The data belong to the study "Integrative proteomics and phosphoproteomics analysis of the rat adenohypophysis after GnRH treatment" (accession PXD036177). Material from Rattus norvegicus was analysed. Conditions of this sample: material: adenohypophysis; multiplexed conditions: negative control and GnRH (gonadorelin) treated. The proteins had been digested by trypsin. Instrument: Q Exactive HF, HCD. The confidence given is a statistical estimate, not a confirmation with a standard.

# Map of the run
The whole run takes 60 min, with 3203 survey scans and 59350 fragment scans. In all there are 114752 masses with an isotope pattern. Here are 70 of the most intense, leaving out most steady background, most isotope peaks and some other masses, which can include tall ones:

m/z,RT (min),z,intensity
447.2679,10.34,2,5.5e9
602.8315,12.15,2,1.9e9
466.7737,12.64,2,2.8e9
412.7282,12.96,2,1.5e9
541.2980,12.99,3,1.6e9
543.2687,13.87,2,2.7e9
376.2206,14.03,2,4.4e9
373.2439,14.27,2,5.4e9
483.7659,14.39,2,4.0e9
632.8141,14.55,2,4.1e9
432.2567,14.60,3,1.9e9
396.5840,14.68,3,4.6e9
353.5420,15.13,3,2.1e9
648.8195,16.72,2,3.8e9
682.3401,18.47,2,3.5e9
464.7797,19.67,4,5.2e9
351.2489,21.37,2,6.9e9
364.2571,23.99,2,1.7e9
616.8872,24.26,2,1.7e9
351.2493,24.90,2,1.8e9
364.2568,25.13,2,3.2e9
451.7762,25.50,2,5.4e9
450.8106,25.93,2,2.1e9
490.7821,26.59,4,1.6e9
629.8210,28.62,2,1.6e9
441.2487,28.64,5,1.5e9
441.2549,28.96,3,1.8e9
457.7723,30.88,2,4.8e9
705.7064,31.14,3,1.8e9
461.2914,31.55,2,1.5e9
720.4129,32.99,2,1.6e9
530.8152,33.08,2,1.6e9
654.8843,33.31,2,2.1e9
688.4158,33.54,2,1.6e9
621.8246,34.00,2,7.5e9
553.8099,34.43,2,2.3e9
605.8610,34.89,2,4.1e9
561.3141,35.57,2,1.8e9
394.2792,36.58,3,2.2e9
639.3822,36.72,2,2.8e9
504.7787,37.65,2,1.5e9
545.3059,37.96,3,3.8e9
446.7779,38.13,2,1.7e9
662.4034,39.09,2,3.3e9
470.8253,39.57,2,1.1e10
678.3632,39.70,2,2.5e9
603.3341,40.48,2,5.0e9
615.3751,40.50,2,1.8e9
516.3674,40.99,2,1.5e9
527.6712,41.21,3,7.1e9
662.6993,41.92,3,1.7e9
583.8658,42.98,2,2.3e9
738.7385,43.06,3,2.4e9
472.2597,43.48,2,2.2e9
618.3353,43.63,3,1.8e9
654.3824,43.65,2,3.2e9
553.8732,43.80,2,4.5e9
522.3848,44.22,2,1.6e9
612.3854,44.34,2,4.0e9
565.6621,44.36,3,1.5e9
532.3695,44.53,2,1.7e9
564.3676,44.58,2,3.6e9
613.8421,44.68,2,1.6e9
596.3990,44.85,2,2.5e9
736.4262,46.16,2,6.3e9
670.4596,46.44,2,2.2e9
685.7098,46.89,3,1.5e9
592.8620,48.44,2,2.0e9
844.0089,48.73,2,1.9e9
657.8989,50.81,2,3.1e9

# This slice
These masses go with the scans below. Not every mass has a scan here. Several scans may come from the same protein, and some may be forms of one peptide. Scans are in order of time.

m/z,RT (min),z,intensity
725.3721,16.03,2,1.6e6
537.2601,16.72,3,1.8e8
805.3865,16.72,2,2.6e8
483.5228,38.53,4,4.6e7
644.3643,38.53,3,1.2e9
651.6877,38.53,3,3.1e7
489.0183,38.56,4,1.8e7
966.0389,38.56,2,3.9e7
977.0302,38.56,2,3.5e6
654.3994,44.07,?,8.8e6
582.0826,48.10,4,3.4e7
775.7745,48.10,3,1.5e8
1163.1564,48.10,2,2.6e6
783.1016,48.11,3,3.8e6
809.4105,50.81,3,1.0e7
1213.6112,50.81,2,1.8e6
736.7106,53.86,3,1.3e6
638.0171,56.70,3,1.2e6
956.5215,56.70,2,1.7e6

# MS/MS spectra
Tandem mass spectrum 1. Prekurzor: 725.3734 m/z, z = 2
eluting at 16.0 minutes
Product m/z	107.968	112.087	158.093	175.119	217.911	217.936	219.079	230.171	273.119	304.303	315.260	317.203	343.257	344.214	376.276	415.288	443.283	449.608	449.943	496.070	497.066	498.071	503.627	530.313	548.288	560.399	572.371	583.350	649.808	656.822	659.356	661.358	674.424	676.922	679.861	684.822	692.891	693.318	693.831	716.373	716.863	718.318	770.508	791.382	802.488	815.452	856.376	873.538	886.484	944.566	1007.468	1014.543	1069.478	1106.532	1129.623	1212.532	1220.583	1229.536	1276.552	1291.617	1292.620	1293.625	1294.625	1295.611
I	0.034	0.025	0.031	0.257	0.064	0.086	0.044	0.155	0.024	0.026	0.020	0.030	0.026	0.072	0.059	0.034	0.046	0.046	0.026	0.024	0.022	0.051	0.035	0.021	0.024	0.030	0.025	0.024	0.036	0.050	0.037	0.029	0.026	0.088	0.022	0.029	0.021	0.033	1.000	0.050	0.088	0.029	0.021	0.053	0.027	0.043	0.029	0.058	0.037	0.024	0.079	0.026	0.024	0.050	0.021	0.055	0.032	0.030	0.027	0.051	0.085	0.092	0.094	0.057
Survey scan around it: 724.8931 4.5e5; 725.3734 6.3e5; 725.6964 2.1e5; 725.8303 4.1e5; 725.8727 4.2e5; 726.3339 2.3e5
Fragment matches: 175.119: y1 +R; 791.382: y7; 1007.468: y9 +SE; 1106.532: y10 +V; 344.214: b1 +[TMT6plex]-N; 443.283: b2 +V; 530.313: b3 +S; 659.356: b4 +E; 716.373: b5 +G; 815.452: b6 +V; 886.484: b7 +A; 1014.543: b8 +Q; 158.093: y1-NH3; 415.288: a2; 716.863: prec-NH3++; 112.087: imm. R-NH3; 230.171: intact tag
ID: [TMT6plex]-NVSEGVAQC[Carbamidomethyl]TR
Certainty: 99%
From: Triosephosphate isomerase (Tpi1, P48500)

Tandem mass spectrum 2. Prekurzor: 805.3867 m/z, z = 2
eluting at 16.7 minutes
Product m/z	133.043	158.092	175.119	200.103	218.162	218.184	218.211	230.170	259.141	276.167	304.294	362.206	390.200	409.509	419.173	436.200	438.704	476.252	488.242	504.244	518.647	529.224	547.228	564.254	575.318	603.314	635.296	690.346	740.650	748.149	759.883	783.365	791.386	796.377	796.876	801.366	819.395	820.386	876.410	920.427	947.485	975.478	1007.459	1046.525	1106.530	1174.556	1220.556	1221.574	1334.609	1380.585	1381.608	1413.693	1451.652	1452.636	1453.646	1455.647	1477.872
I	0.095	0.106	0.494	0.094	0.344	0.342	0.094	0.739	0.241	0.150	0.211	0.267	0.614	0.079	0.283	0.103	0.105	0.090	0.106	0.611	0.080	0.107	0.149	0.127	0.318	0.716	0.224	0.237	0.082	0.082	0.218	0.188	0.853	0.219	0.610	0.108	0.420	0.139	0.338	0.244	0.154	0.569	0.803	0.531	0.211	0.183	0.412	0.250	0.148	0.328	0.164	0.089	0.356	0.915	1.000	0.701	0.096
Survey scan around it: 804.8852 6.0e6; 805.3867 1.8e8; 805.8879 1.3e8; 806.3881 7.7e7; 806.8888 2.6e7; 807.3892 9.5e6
Compared with scan 1, the neutral mass is about 160.03 Da heavier. Shared peaks include scan 1's y1, y7, y9 and y10. Moved by the same mass: scan 1's b1 to 504.244 (b2 here), b2 to 603.314 (b3 here), b3 to 690.346 (b4 here), b4 to 819.395 (b5 here), b5 to 876.410 (b6 here).
Fragment matches: 175.119: y1 +R; 276.167: y2 +T; 436.200: y3 +C[Carbamidomethyl]; 564.254: y4 +Q; 635.296: y5 +A; 791.386: y7 +GV; 920.427: y8 +E; 1007.459: y9 +S; 1106.530: y10 +V; 1220.556: y11 +N; 390.200: b1 +[TMT6plex]-C[Carbamidomethyl]; 504.244: b2 +N; 603.314: b3 +V; 690.346: b4 +S; 819.395: b5 +E; 876.410: b6 +G; 975.478: b7 +V; 1046.525: b8 +A; 1334.609: b10 +QC[Carbamidomethyl]; 158.092: y1-NH3; 259.141: y2-NH3; 419.173: y3-NH3; 547.228: y4-NH3; 362.206: a1; 476.252: a2; 575.318: a3; 947.485: a7; 796.377: prec-H2O++; 796.876: prec-NH3++; 200.103: internal AQ; 133.043: imm. C(cam); 230.170: intact tag
ID: [TMT6plex]-C[Carbamidomethyl]NVSEGVAQC[Carbamidomethyl]TR
Certainty: 99%
From: Triosephosphate isomerase (Tpi1, P48500)

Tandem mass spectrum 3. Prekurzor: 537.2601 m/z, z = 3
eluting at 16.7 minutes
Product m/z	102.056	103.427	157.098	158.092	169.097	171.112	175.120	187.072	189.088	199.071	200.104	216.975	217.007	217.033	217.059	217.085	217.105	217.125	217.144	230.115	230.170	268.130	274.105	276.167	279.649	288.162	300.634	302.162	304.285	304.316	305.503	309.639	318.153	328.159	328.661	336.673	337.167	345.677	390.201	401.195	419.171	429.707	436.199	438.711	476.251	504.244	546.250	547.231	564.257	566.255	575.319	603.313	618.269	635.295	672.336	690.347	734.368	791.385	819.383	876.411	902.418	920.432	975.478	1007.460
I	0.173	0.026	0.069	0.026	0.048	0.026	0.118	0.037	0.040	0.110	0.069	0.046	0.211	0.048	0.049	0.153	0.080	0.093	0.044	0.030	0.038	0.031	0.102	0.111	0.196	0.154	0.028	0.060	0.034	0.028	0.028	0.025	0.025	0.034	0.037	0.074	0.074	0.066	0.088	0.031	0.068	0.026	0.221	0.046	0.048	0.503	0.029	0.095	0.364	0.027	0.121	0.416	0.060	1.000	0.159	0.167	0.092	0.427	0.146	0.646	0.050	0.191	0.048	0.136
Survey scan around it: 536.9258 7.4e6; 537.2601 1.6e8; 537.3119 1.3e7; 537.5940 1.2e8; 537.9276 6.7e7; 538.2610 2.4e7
The same neutral mass as scan 2, in a different charge state and at about the same time. Recurring here: that scan's y1, y2, y3, y4, y5, y7, y8 and y9.
Fragment matches: 175.120: y1 +R; 276.167: y2 +T; 436.199: y3 +C[Carbamidomethyl]; 564.257: y4 +Q; 635.295: y5 +A; 318.153: y5++; 734.368: y6 +V; 791.385: y7 +G; 920.432: y8 +E; 1007.460: y9 +S; 390.201: b1 +[TMT6plex]-C[Carbamidomethyl]; 504.244: b2 +N; 603.313: b3 +V; 690.347: b4 +S; 819.383: b5 +E; 876.411: b6 +G; 975.478: b7 +V; 158.092: y1-NH3; 419.171: y3-NH3; 546.250: y4-H2O; 547.231: y4-NH3; 618.269: y5-NH3; 309.639: y5-NH3++; 902.418: y8-H2O; 672.336: b4-H2O; 476.251: a2; 575.319: a3; 157.098: internal GV; 171.112: internal VA; 187.072: internal EG; 200.104: internal AQ; 274.105: internal SEG; 102.056: imm. E; 230.170: intact tag
ID: [TMT6plex]-C[Carbamidomethyl]NVSEGVAQC[Carbamidomethyl]TR
Certainty: 99%
From: Triosephosphate isomerase (Tpi1, P48500)

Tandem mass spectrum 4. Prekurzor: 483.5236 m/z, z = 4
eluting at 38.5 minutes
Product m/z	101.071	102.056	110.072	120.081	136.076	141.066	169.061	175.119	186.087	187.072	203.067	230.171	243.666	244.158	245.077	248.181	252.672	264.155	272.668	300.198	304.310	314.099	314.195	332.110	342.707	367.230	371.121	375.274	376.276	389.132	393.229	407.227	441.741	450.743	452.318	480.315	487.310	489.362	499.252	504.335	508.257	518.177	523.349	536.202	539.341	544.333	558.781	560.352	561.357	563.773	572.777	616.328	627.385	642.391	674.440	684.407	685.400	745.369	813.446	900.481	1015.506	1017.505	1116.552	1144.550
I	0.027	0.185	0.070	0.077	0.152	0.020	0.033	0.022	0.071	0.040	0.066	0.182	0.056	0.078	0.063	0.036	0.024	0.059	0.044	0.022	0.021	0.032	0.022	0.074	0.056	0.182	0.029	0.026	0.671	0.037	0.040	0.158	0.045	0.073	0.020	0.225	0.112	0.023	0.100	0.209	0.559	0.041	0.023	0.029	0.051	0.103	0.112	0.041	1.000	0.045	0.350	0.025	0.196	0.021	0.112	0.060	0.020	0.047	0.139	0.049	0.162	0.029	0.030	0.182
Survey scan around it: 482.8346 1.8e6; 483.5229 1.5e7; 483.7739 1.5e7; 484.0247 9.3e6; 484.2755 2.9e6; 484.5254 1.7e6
Fragment matches: 376.276: y1 +K[TMT6plex]; 504.335: y2 +Q; 252.672: y2++; 561.357: y3 +G; 674.440: y4 +I; 367.230: b1 +[TMT6plex]-H; 480.315: b2 +I; 627.385: b3 +F; 314.195: b3++; 684.407: b4 +G; 342.707: b4++; 813.446: b5 +E; 407.227: b5++; 900.481: b6 +S; 450.743: b6++; 1015.506: b7 +D; 508.257: b7++; 1144.550: b8 +E; 572.777: b8++; 487.310: y2-NH3; 244.158: y2-NH3++; 544.333: y3-NH3; 272.668: y3-NH3++; 441.741: b6-H2O++; 499.252: b7-H2O++; 563.773: b8-H2O++; 452.318: a2; 1116.552: a8; 169.061: internal GE-H2O; 186.087: internal GQ; 187.072: internal GE; 203.067: internal SD; 245.077: internal DE; 314.099: internal ESD-H2O; 332.110: internal ESD; 389.132: internal GESD; 101.071: imm. Q; 102.056: imm. E; 110.072: imm. H; 120.081: imm. F; 230.171: intact tag
ID: [TMT6plex]-HIFGESDELIGQK[TMT6plex]
Certainty: 99%
From: Triosephosphate isomerase (Tpi1, P48500)

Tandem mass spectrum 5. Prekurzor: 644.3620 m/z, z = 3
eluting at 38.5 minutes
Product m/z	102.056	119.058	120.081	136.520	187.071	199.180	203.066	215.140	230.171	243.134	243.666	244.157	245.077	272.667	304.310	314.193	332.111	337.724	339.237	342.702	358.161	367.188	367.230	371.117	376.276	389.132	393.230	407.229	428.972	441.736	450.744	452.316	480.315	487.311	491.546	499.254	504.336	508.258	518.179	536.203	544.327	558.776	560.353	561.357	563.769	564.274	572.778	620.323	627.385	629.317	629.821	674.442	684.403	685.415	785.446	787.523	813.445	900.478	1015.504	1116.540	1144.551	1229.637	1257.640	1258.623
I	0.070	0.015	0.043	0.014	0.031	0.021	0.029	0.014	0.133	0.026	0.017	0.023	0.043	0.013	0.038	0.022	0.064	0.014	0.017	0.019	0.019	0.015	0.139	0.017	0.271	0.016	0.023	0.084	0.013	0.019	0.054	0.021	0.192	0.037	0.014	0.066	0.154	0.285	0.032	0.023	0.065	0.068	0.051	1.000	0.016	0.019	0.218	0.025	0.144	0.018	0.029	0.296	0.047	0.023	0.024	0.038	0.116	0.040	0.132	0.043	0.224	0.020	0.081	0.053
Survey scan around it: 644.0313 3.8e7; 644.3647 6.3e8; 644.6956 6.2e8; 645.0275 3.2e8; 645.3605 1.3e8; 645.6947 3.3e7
The same neutral mass as scan 4, in a different charge state and at about the same time. The peaks in common include scan 4's b7, b7++, b8, b8++, y1, y2, y3 and y4.
Fragment matches: 376.276: y1 +K[TMT6plex]; 504.336: y2 +Q; 561.357: y3 +G; 674.442: y4 +I; 337.724: y4++; 787.523: y5 +L; 367.230: b1 +[TMT6plex]-H; 480.315: b2 +I; 627.385: b3 +F; 314.193: b3++; 684.403: b4 +G; 342.702: b4++; 813.445: b5 +E; 407.229: b5++; 900.478: b6 +S; 450.744: b6++; 1015.504: b7 +D; 508.258: b7++; 1144.551: b8 +E; 572.778: b8++; 1257.640: b9 +L; 629.317: b9++; 487.311: y2-NH3; 244.157: y2-NH3++; 544.327: y3-NH3; 272.667: y3-NH3++; 441.736: b6-H2O++; 499.254: b7-H2O++; 563.769: b8-H2O++; 620.323: b9-H2O++; 339.237: a1; 452.316: a2; 1229.637: a9; 187.071: internal GE; 203.066: internal SD; 215.140: internal EL-CO; 243.134: internal EL; 245.077: internal DE; 332.111: internal ESD; 358.161: internal DEL; 389.132: internal GESD; 102.056: imm. E; 120.081: imm. F; 230.171: intact tag; 564.274: b8-H2O++ isotope
ID: [TMT6plex]-HIFGESDELIGQK[TMT6plex]
Certainty: 99%
From: Triosephosphate isomerase (Tpi1, P48500)

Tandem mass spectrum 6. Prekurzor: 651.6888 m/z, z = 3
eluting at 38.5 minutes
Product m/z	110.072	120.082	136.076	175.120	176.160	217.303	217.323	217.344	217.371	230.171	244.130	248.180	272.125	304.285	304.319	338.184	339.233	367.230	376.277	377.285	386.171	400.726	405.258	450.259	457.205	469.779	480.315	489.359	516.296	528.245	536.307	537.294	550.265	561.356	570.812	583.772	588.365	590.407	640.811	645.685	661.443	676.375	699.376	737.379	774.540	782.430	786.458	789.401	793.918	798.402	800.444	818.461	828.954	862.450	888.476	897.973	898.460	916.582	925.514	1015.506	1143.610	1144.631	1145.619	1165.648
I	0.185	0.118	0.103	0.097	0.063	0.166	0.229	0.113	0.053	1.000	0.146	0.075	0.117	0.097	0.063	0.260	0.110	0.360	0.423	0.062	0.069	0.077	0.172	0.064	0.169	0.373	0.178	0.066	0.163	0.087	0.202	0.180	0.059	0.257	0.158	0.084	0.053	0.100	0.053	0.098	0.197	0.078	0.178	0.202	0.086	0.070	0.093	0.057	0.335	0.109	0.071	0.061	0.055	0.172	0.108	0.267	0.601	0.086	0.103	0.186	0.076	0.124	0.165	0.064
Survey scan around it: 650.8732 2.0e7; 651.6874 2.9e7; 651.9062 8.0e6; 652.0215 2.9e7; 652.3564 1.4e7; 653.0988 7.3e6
Relative to scan 4, the neutral mass is about 21.98 Da heavier. Shared peaks include that scan's b1, b2, b7, y1 and y3. Moved by the same mass, divided by the ion's charge: that scan's b8++ to 583.772.
Fragment matches: 376.277: y1 +K[TMT6plex]; 561.356: y3 +GQ; 469.779: y6++ +E[Cation:Na]LI; 570.812: y8++ +SD; 737.379: y11++ +FGE; 793.918: y12++ +I; 367.230: b1 +[TMT6plex]-H; 480.315: b2 +I; 1015.506: b7; 583.772: b8++ +E[Cation:Na]; 789.401: b12++; 339.233: a1; 645.685: prec-H2O+++; 110.072: imm. H; 120.082: imm. F; 230.171: intact tag
ID: [TMT6plex]-HIFGESDELIGQK[TMT6plex], carrying a sodium ion in place of a proton (+21.982 Da) at an undetermined site
Certainty: 90%
From: Triosephosphate isomerase (Tpi1, P48500)

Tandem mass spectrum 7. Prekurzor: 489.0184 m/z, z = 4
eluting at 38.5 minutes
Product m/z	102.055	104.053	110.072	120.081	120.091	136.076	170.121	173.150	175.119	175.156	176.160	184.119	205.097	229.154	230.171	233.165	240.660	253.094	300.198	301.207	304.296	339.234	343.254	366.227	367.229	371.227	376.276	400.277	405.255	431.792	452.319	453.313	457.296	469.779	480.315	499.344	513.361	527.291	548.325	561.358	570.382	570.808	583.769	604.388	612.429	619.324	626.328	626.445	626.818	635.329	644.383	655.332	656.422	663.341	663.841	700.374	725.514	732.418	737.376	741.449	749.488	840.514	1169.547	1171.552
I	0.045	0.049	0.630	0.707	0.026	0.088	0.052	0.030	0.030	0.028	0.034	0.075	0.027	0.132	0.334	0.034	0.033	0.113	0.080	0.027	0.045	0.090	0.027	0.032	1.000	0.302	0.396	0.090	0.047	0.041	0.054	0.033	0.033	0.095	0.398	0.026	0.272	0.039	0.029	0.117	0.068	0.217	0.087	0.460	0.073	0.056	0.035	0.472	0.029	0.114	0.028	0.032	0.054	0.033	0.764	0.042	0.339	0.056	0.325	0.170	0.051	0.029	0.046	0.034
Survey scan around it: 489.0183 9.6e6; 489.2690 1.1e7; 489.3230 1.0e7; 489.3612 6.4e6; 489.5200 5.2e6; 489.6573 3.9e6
The same neutral mass as scan 6, in a different charge state and at about the same time. A modification may sit on another residue here, which would move the fragments between the two sites. Recurring here: scan 6's b1, b2, b8++, y1, y3, y8++ and y11++.
Fragment matches: 376.276: y1 +K[TMT6plex]; 561.358: y3 +GQ; 527.291: y7++; 570.808: y8++ +S; 635.329: y9++ +E; 663.841: y10++ +G; 737.376: y11++ +F; 367.229: b1 +[TMT6plex]-H; 184.119: b1++; 480.315: b2 +I; 240.660: b2++; 583.769: b8++; 626.328: y9-H2O++; 626.818: y9-NH3++; 655.332: y10-NH3++; 339.234: a1; 452.319: a2; 205.097: internal FG; 102.055: imm. E; 110.072: imm. H; 120.081: imm. F; 230.171: intact tag
ID: [TMT6plex]-HIFGESDELIGQK[TMT6plex] plus a sodium ion in place of a proton (+21.982 Da), site not determined
Certainty: 90%
From: Triosephosphate isomerase (Tpi1, P48500)

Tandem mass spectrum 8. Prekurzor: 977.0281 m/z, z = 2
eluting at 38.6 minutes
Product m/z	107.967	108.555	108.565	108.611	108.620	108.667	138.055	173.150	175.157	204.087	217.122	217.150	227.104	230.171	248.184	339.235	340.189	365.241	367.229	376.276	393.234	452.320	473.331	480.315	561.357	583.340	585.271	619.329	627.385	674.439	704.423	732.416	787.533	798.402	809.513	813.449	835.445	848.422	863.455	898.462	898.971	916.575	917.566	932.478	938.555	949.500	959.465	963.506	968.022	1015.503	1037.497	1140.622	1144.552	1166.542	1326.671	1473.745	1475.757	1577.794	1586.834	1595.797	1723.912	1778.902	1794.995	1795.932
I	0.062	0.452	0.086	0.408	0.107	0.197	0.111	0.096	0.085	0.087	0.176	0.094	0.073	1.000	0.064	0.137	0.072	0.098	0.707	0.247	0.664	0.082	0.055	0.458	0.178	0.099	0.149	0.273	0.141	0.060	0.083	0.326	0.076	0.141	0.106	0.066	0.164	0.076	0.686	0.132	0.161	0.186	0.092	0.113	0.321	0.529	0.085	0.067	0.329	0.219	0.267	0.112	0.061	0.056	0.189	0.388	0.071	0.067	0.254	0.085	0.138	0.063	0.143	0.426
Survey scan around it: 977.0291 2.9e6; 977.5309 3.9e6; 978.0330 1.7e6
Same neutral mass as scan 7, in a different charge state and at about the same time. A modification may sit on another residue here, which would move the fragments between the two sites. Shared peaks include that scan's b1, b2, y1 and y3.
Fragment matches: 376.276: y1 +K[TMT6plex]; 561.357: y3 +GQ; 674.439: y4 +I; 787.533: y5 +L; 938.555: y6 +E[Cation:Na]; 1140.622: y8 +SD; 1326.671: y10 +GE; 1473.745: y11 +F; 1586.834: y12 +I; 367.229: b1 +[TMT6plex]-H; 480.315: b2 +I; 627.385: b3 +F; 813.449: b5 +GE; 1015.503: b7 +SD; 1166.542: b8 +E[Cation:Na]; 1577.794: b12; 339.235: a1; 452.320: a2; 968.022: prec-H2O++; 230.171: intact tag
ID: [TMT6plex]-HIFGESDELIGQK[TMT6plex], carrying a sodium ion in place of a proton (+21.982 Da) at an undetermined site
Certainty: 90%
From: Triosephosphate isomerase (Tpi1, P48500)

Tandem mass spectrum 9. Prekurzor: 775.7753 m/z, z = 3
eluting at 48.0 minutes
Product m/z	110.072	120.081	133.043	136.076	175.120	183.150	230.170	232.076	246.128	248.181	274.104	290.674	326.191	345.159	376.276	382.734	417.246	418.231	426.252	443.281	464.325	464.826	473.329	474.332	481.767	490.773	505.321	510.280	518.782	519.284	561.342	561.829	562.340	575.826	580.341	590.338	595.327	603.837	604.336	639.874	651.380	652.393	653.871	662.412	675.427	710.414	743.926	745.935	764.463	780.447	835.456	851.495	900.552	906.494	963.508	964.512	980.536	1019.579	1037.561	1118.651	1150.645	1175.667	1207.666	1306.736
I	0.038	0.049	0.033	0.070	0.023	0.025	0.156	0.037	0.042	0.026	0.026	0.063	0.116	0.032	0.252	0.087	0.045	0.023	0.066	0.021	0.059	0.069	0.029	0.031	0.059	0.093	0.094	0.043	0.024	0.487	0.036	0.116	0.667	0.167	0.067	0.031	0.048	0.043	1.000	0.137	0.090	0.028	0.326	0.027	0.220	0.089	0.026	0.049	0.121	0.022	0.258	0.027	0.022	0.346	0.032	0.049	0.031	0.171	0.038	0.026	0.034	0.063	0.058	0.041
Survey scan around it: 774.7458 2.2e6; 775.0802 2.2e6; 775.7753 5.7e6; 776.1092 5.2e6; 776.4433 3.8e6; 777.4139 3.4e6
Fragment matches: 376.276: y1 +K[TMT6plex]; 505.321: y2 +E; 562.340: y3 +G; 675.427: y4 +I; 835.456: y5 +C[Carbamidomethyl]; 418.231: y5++; 906.494: y6 +A; 1019.579: y7 +I; 1118.651: y8 +V; 1175.667: y9 +G; 443.281: b2 +[TMT6plex]-VN; 580.341: b3 +H; 290.674: b3++; 651.380: b4 +A; 326.191: b4++; 764.463: b5 +L; 382.734: b5++; 851.495: b6 +S; 426.252: b6++; 980.536: b7 +E; 490.773: b7++; 1037.561: b8 +G; 519.284: b8++; 1150.645: b9 +L; 575.826: b9++; 1207.666: b10 +G; 604.336: b10++; 1306.736: b11 +V; 653.871: b11++; 710.414: b12++ +I; 745.935: b13++ +A; 417.246: b6-H2O++; 963.508: b7-NH3; 481.767: b7-H2O++; 510.280: b8-H2O++; 595.327: b10-H2O++; 232.076: internal AC[Carbamidomethyl]; 274.104: internal SEG; 345.159: internal IAC[Carbamidomethyl]; 110.072: imm. H; 133.043: imm. C(cam); 230.170: intact tag
ID: [TMT6plex]-VNHALSEGLGVIAC[Carbamidomethyl]IGEK[TMT6plex]
Certainty: 99%
From: Triosephosphate isomerase (Tpi1, P48500)

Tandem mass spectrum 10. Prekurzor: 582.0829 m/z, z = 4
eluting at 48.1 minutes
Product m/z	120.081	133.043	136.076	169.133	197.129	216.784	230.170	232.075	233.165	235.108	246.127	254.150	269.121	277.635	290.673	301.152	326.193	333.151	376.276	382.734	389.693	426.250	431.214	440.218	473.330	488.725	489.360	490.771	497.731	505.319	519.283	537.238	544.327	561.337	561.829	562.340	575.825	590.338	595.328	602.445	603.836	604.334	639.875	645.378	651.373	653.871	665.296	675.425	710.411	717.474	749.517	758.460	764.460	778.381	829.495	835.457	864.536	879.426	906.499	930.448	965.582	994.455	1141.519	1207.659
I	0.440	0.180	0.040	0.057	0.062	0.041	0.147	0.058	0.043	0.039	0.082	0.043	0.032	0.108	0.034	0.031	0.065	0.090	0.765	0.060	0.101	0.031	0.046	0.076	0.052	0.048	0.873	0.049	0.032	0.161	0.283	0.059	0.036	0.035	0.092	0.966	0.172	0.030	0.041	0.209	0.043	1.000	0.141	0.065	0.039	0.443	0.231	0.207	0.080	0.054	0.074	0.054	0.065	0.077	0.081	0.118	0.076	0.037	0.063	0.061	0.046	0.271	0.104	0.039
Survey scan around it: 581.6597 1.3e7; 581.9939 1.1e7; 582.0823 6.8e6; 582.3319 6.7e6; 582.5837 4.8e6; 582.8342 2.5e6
Same neutral mass as scan 9, at another charge and at about the same time. The peaks in common include that scan's b11++, b12++, y1, y2, y3, y4, y5 and y6.
Fragment matches: 376.276: y1 +K[TMT6plex]; 505.319: y2 +E; 562.340: y3 +G; 675.425: y4 +I; 835.457: y5 +C[Carbamidomethyl]; 906.499: y6 +A; 290.673: b3++ +[TMT6plex]-VNH; 651.373: b4 +A; 326.193: b4++; 764.460: b5 +L; 382.734: b5++; 426.250: b6++ +S; 490.771: b7++ +E; 519.283: b8++ +G; 575.825: b9++ +L; 1207.659: b10 +G; 604.334: b10++; 653.871: b11++ +V; 710.411: b12++ +I; 544.327: y3-H2O; 595.328: b10-H2O++; 232.075: internal AC[Carbamidomethyl]; 133.043: imm. C(cam); 230.170: intact tag
ID: [TMT6plex]-VNHALSEGLGVIAC[Carbamidomethyl]IGEK[TMT6plex]
Certainty: 99%
From: Triosephosphate isomerase (Tpi1, P48500)

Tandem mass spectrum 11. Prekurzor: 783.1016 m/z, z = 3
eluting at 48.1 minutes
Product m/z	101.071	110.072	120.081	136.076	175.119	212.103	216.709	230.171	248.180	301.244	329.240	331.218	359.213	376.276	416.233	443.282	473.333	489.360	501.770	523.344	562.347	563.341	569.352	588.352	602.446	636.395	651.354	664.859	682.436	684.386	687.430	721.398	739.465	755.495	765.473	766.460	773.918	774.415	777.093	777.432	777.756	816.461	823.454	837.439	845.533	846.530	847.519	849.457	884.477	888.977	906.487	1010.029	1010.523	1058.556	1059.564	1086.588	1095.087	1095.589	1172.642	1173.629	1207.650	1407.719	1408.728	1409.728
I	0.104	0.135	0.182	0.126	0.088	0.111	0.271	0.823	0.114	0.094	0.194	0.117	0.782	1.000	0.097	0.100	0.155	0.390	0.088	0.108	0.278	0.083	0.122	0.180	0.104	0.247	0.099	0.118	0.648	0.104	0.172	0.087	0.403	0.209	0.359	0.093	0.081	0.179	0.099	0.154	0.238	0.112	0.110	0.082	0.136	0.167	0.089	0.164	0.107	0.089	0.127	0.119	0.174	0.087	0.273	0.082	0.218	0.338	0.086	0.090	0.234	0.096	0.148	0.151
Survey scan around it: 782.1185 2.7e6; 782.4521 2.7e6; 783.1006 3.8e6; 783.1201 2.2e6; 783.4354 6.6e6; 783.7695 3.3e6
Relative to scan 9, this peptide measures about 21.98 Da heavier. Shared peaks include that scan's b2, y1, y3 and y6. Moved by the same mass, divided by the ion's charge: that scan's b7++ to 501.770, b9 to 1172.642, b11++ to 664.859, b12++ to 721.398.
Fragment matches: 376.276: y1 +K[TMT6plex]; 562.347: y3 +GE; 906.487: y6 +AC[Carbamidomethyl]I; 884.477: y15++; 1010.029: y17++ +NH; 329.240: b1 +[TMT6plex]-V; 443.282: b2 +N; 501.770: b7++; 1172.642: b9 +GL; 664.859: b11++ +GV; 721.398: b12++ +I; 301.244: a1; 777.093: prec-H2O+++; 777.432: prec-NH3+++; 110.072: imm. H; 230.171: intact tag; 1010.523: y17++ isotope
ID: [TMT6plex]-VNHALSEGLGVIAC[Carbamidomethyl]IGEK[TMT6plex] plus a sodium ion in place of a proton (+21.982 Da), site not determined
Certainty: 90%
From: Triosephosphate isomerase (Tpi1, P48500)

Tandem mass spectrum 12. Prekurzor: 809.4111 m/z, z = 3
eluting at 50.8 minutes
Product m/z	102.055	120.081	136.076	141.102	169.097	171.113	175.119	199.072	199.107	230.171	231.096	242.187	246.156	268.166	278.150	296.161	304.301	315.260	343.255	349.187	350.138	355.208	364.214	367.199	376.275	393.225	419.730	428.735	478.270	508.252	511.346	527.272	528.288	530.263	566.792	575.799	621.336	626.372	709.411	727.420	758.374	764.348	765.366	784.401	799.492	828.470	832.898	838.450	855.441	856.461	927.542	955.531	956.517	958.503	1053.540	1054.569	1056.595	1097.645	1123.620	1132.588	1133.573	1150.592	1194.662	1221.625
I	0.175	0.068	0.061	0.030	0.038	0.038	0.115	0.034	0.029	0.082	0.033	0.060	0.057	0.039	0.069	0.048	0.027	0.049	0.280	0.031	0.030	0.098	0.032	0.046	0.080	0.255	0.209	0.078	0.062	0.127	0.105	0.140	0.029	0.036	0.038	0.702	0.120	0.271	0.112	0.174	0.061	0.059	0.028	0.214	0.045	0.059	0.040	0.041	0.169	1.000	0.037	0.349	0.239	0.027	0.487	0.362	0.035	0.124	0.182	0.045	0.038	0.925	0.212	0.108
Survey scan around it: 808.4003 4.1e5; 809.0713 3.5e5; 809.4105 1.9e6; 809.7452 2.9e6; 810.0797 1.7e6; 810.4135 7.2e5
Fragment matches: 175.119: y1 +R; 246.156: y2 +A; 393.225: y3 +F; 508.252: y4 +D; 621.336: y5 +I; 784.401: y6 +Y; 855.441: y7 +A; 1053.540: y9 +PT; 527.272: y9++; 1150.592: y10 +P; 575.799: y10++; 1221.625: y11 +A; 343.255: b1 +[TMT6plex]-L; 511.346: b3 +PA; 626.372: b4 +D; 727.420: b5 +T; 856.461: b6 +E; 955.531: b7 +V; 1132.588: y10-H2O; 1133.573: y10-NH3; 566.792: y10-H2O++; 709.411: b5-H2O; 838.450: b6-H2O; 315.260: a1; 828.470: a6; 927.542: a7; 141.102: internal PA-CO; 169.097: internal PA; 171.113: internal PT-CO; 199.107: internal PT; 231.096: internal TE; 278.150: internal PPT-H2O; 296.161: internal PPT; 350.138: internal VVC[Trioxidation]; 367.199: internal APPT; 530.263: internal PPTAY; 102.055: imm. E; 120.081: imm. F; 136.076: imm. Y; 230.171: intact tag
ID: [TMT6plex]-LPADTEVVC[Trioxidation]APPTAYIDFAR
Certainty: 90%
From: Triosephosphate isomerase (Tpi1, P48500)

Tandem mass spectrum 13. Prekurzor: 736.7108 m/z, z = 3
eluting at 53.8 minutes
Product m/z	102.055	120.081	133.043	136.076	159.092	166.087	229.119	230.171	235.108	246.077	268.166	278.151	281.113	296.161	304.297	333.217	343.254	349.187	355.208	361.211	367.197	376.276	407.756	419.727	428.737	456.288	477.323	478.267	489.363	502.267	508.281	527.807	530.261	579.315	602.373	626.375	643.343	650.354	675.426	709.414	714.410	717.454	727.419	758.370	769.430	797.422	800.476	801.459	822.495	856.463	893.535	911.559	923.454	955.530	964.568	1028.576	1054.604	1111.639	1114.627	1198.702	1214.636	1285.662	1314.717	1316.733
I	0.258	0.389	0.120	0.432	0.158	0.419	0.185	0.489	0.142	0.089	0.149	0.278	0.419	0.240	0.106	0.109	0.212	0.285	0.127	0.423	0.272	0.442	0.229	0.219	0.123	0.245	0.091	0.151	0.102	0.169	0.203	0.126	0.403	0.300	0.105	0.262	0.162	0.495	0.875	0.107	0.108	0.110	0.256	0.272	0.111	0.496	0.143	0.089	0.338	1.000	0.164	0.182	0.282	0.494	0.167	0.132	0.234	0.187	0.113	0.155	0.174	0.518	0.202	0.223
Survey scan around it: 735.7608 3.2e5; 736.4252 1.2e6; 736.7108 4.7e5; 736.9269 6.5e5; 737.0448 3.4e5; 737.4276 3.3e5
Relative to scan 12, this peptide measures about 218.10 Da lighter. Shared peaks include that scan's b1, b4, b5, b6 and b7.
Fragment matches: 166.087: y1 +F; 281.113: y2 +D; 923.454: y8; 343.254: b1 +[TMT6plex]-L; 626.375: b4 +PAD; 727.419: b5 +T; 856.463: b6 +E; 955.530: b7 +V; 1054.604: b8 +V; 1214.636: b9 +C[Carbamidomethyl]; 1285.662: b10 +A; 709.414: b5-H2O; 278.151: internal PPT-H2O; 296.161: internal PPT; 367.197: internal APPT; 530.261: internal PPTAY; 643.343: internal PPTAYI; 102.055: imm. E; 120.081: imm. F; 133.043: imm. C(cam); 136.076: imm. Y; 230.171: intact tag
ID: [TMT6plex]-LPADTEVVC[Carbamidomethyl]APPTAYIDF
Certainty: 99%
From: Triosephosphate isomerase (Tpi1, P48500)

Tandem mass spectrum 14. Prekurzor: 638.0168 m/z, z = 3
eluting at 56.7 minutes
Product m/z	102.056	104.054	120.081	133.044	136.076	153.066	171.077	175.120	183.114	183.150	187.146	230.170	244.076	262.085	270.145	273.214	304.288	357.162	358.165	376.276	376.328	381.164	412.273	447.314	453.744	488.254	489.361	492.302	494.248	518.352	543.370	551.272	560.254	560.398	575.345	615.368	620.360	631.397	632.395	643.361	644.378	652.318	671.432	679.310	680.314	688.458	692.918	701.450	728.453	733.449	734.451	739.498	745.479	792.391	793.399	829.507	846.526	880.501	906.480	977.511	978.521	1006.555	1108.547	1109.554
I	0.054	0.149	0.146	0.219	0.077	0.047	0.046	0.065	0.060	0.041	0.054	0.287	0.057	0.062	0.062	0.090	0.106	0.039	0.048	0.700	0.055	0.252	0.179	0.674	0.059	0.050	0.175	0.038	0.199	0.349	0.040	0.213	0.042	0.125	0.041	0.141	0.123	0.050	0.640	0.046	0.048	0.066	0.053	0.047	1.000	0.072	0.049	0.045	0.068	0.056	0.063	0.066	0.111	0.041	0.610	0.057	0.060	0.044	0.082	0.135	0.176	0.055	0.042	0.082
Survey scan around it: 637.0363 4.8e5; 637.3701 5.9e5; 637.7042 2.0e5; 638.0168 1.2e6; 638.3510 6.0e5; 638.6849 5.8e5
Fragment matches: 376.276: y1 +K[TMT6plex]; 447.314: y2 +A; 518.352: y3 +A; 632.395: y4 +N; 745.479: y5 +L; 846.526: y6 +T; 1006.555: y7 +C[Carbamidomethyl]; 381.164: b1 +[TMT6plex]-C[Trioxidation]; 494.248: b2 +L; 551.272: b3 +G; 680.314: b4 +E; 793.399: b5 +L; 906.480: b6 +I; 615.368: y4-NH3; 728.453: y5-NH3; 829.507: y6-NH3; 652.318: a4; 244.076: internal C[Carbamidomethyl]T-H2O; 262.085: internal C[Carbamidomethyl]T; 488.254: internal LIC[Carbamidomethyl]T; 102.056: imm. E; 133.044: imm. C(cam); 230.170: intact tag
ID: [TMT6plex]-C[Trioxidation]LGELIC[Carbamidomethyl]TLNAAK[TMT6plex]
Certainty: 90%
From: Triosephosphate isomerase (Tpi1, P48500)

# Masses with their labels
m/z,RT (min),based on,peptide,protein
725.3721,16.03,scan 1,[TMT6plex]-NVSEGVAQC[Carbamidomethyl]TR,Tpi1
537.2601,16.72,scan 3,[TMT6plex]-C[Carbamidomethyl]NVSEGVAQC[Carbamidomethyl]TR,Tpi1
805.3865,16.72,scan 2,[TMT6plex]-C[Carbamidomethyl]NVSEGVAQC[Carbamidomethyl]TR,Tpi1
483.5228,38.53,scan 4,[TMT6plex]-HIFGESDELIGQK[TMT6plex],Tpi1
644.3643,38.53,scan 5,[TMT6plex]-HIFGESDELIGQK[TMT6plex],Tpi1
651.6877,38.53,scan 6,[TMT6plex]-HIFGESDELIGQK[TMT6plex] with a sodium ion in place of a proton (+21.982 Da) (unlocalised),Tpi1
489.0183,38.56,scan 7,[TMT6plex]-HIFGESDELIGQK[TMT6plex] with a sodium ion in place of a proton (+21.982 Da); the site is not settled,Tpi1
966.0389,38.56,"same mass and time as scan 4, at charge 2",[TMT6plex]-HIFGESDELIGQK[TMT6plex],Tpi1
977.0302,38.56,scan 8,"[TMT6plex]-HIFGESDELIGQK[TMT6plex] and a sodium ion in place of a proton (+21.982 Da), position not fixed by the fragments",Tpi1
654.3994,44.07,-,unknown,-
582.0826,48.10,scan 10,[TMT6plex]-VNHALSEGLGVIAC[Carbamidomethyl]IGEK[TMT6plex],Tpi1
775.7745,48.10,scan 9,[TMT6plex]-VNHALSEGLGVIAC[Carbamidomethyl]IGEK[TMT6plex],Tpi1
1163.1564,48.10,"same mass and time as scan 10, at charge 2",[TMT6plex]-VNHALSEGLGVIAC[Carbamidomethyl]IGEK[TMT6plex],Tpi1
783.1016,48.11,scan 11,"[TMT6plex]-VNHALSEGLGVIAC[Carbamidomethyl]IGEK[TMT6plex] and a sodium ion in place of a proton (+21.982 Da), position not fixed by the fragments",Tpi1
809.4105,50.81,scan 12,[TMT6plex]-LPADTEVVC[Trioxidation]APPTAYIDFAR,Tpi1
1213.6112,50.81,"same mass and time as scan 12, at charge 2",[TMT6plex]-LPADTEVVC[Trioxidation]APPTAYIDFAR,Tpi1
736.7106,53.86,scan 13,[TMT6plex]-LPADTEVVC[Carbamidomethyl]APPTAYIDF,Tpi1
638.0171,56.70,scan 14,[TMT6plex]-C[Trioxidation]LGELIC[Carbamidomethyl]TLNAAK[TMT6plex],Tpi1
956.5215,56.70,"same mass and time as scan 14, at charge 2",[TMT6plex]-C[Trioxidation]LGELIC[Carbamidomethyl]TLNAAK[TMT6plex],Tpi1

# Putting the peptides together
- Scans 1, 2, 3, 4, 5, 6, 7, 8, 9, 10, 11, 12, 13 and 14: 7 peptides of Triosephosphate isomerase (Tpi1, P48500). These scans cover residues 21-53, 101-131 and 195-206 of its 249 residues.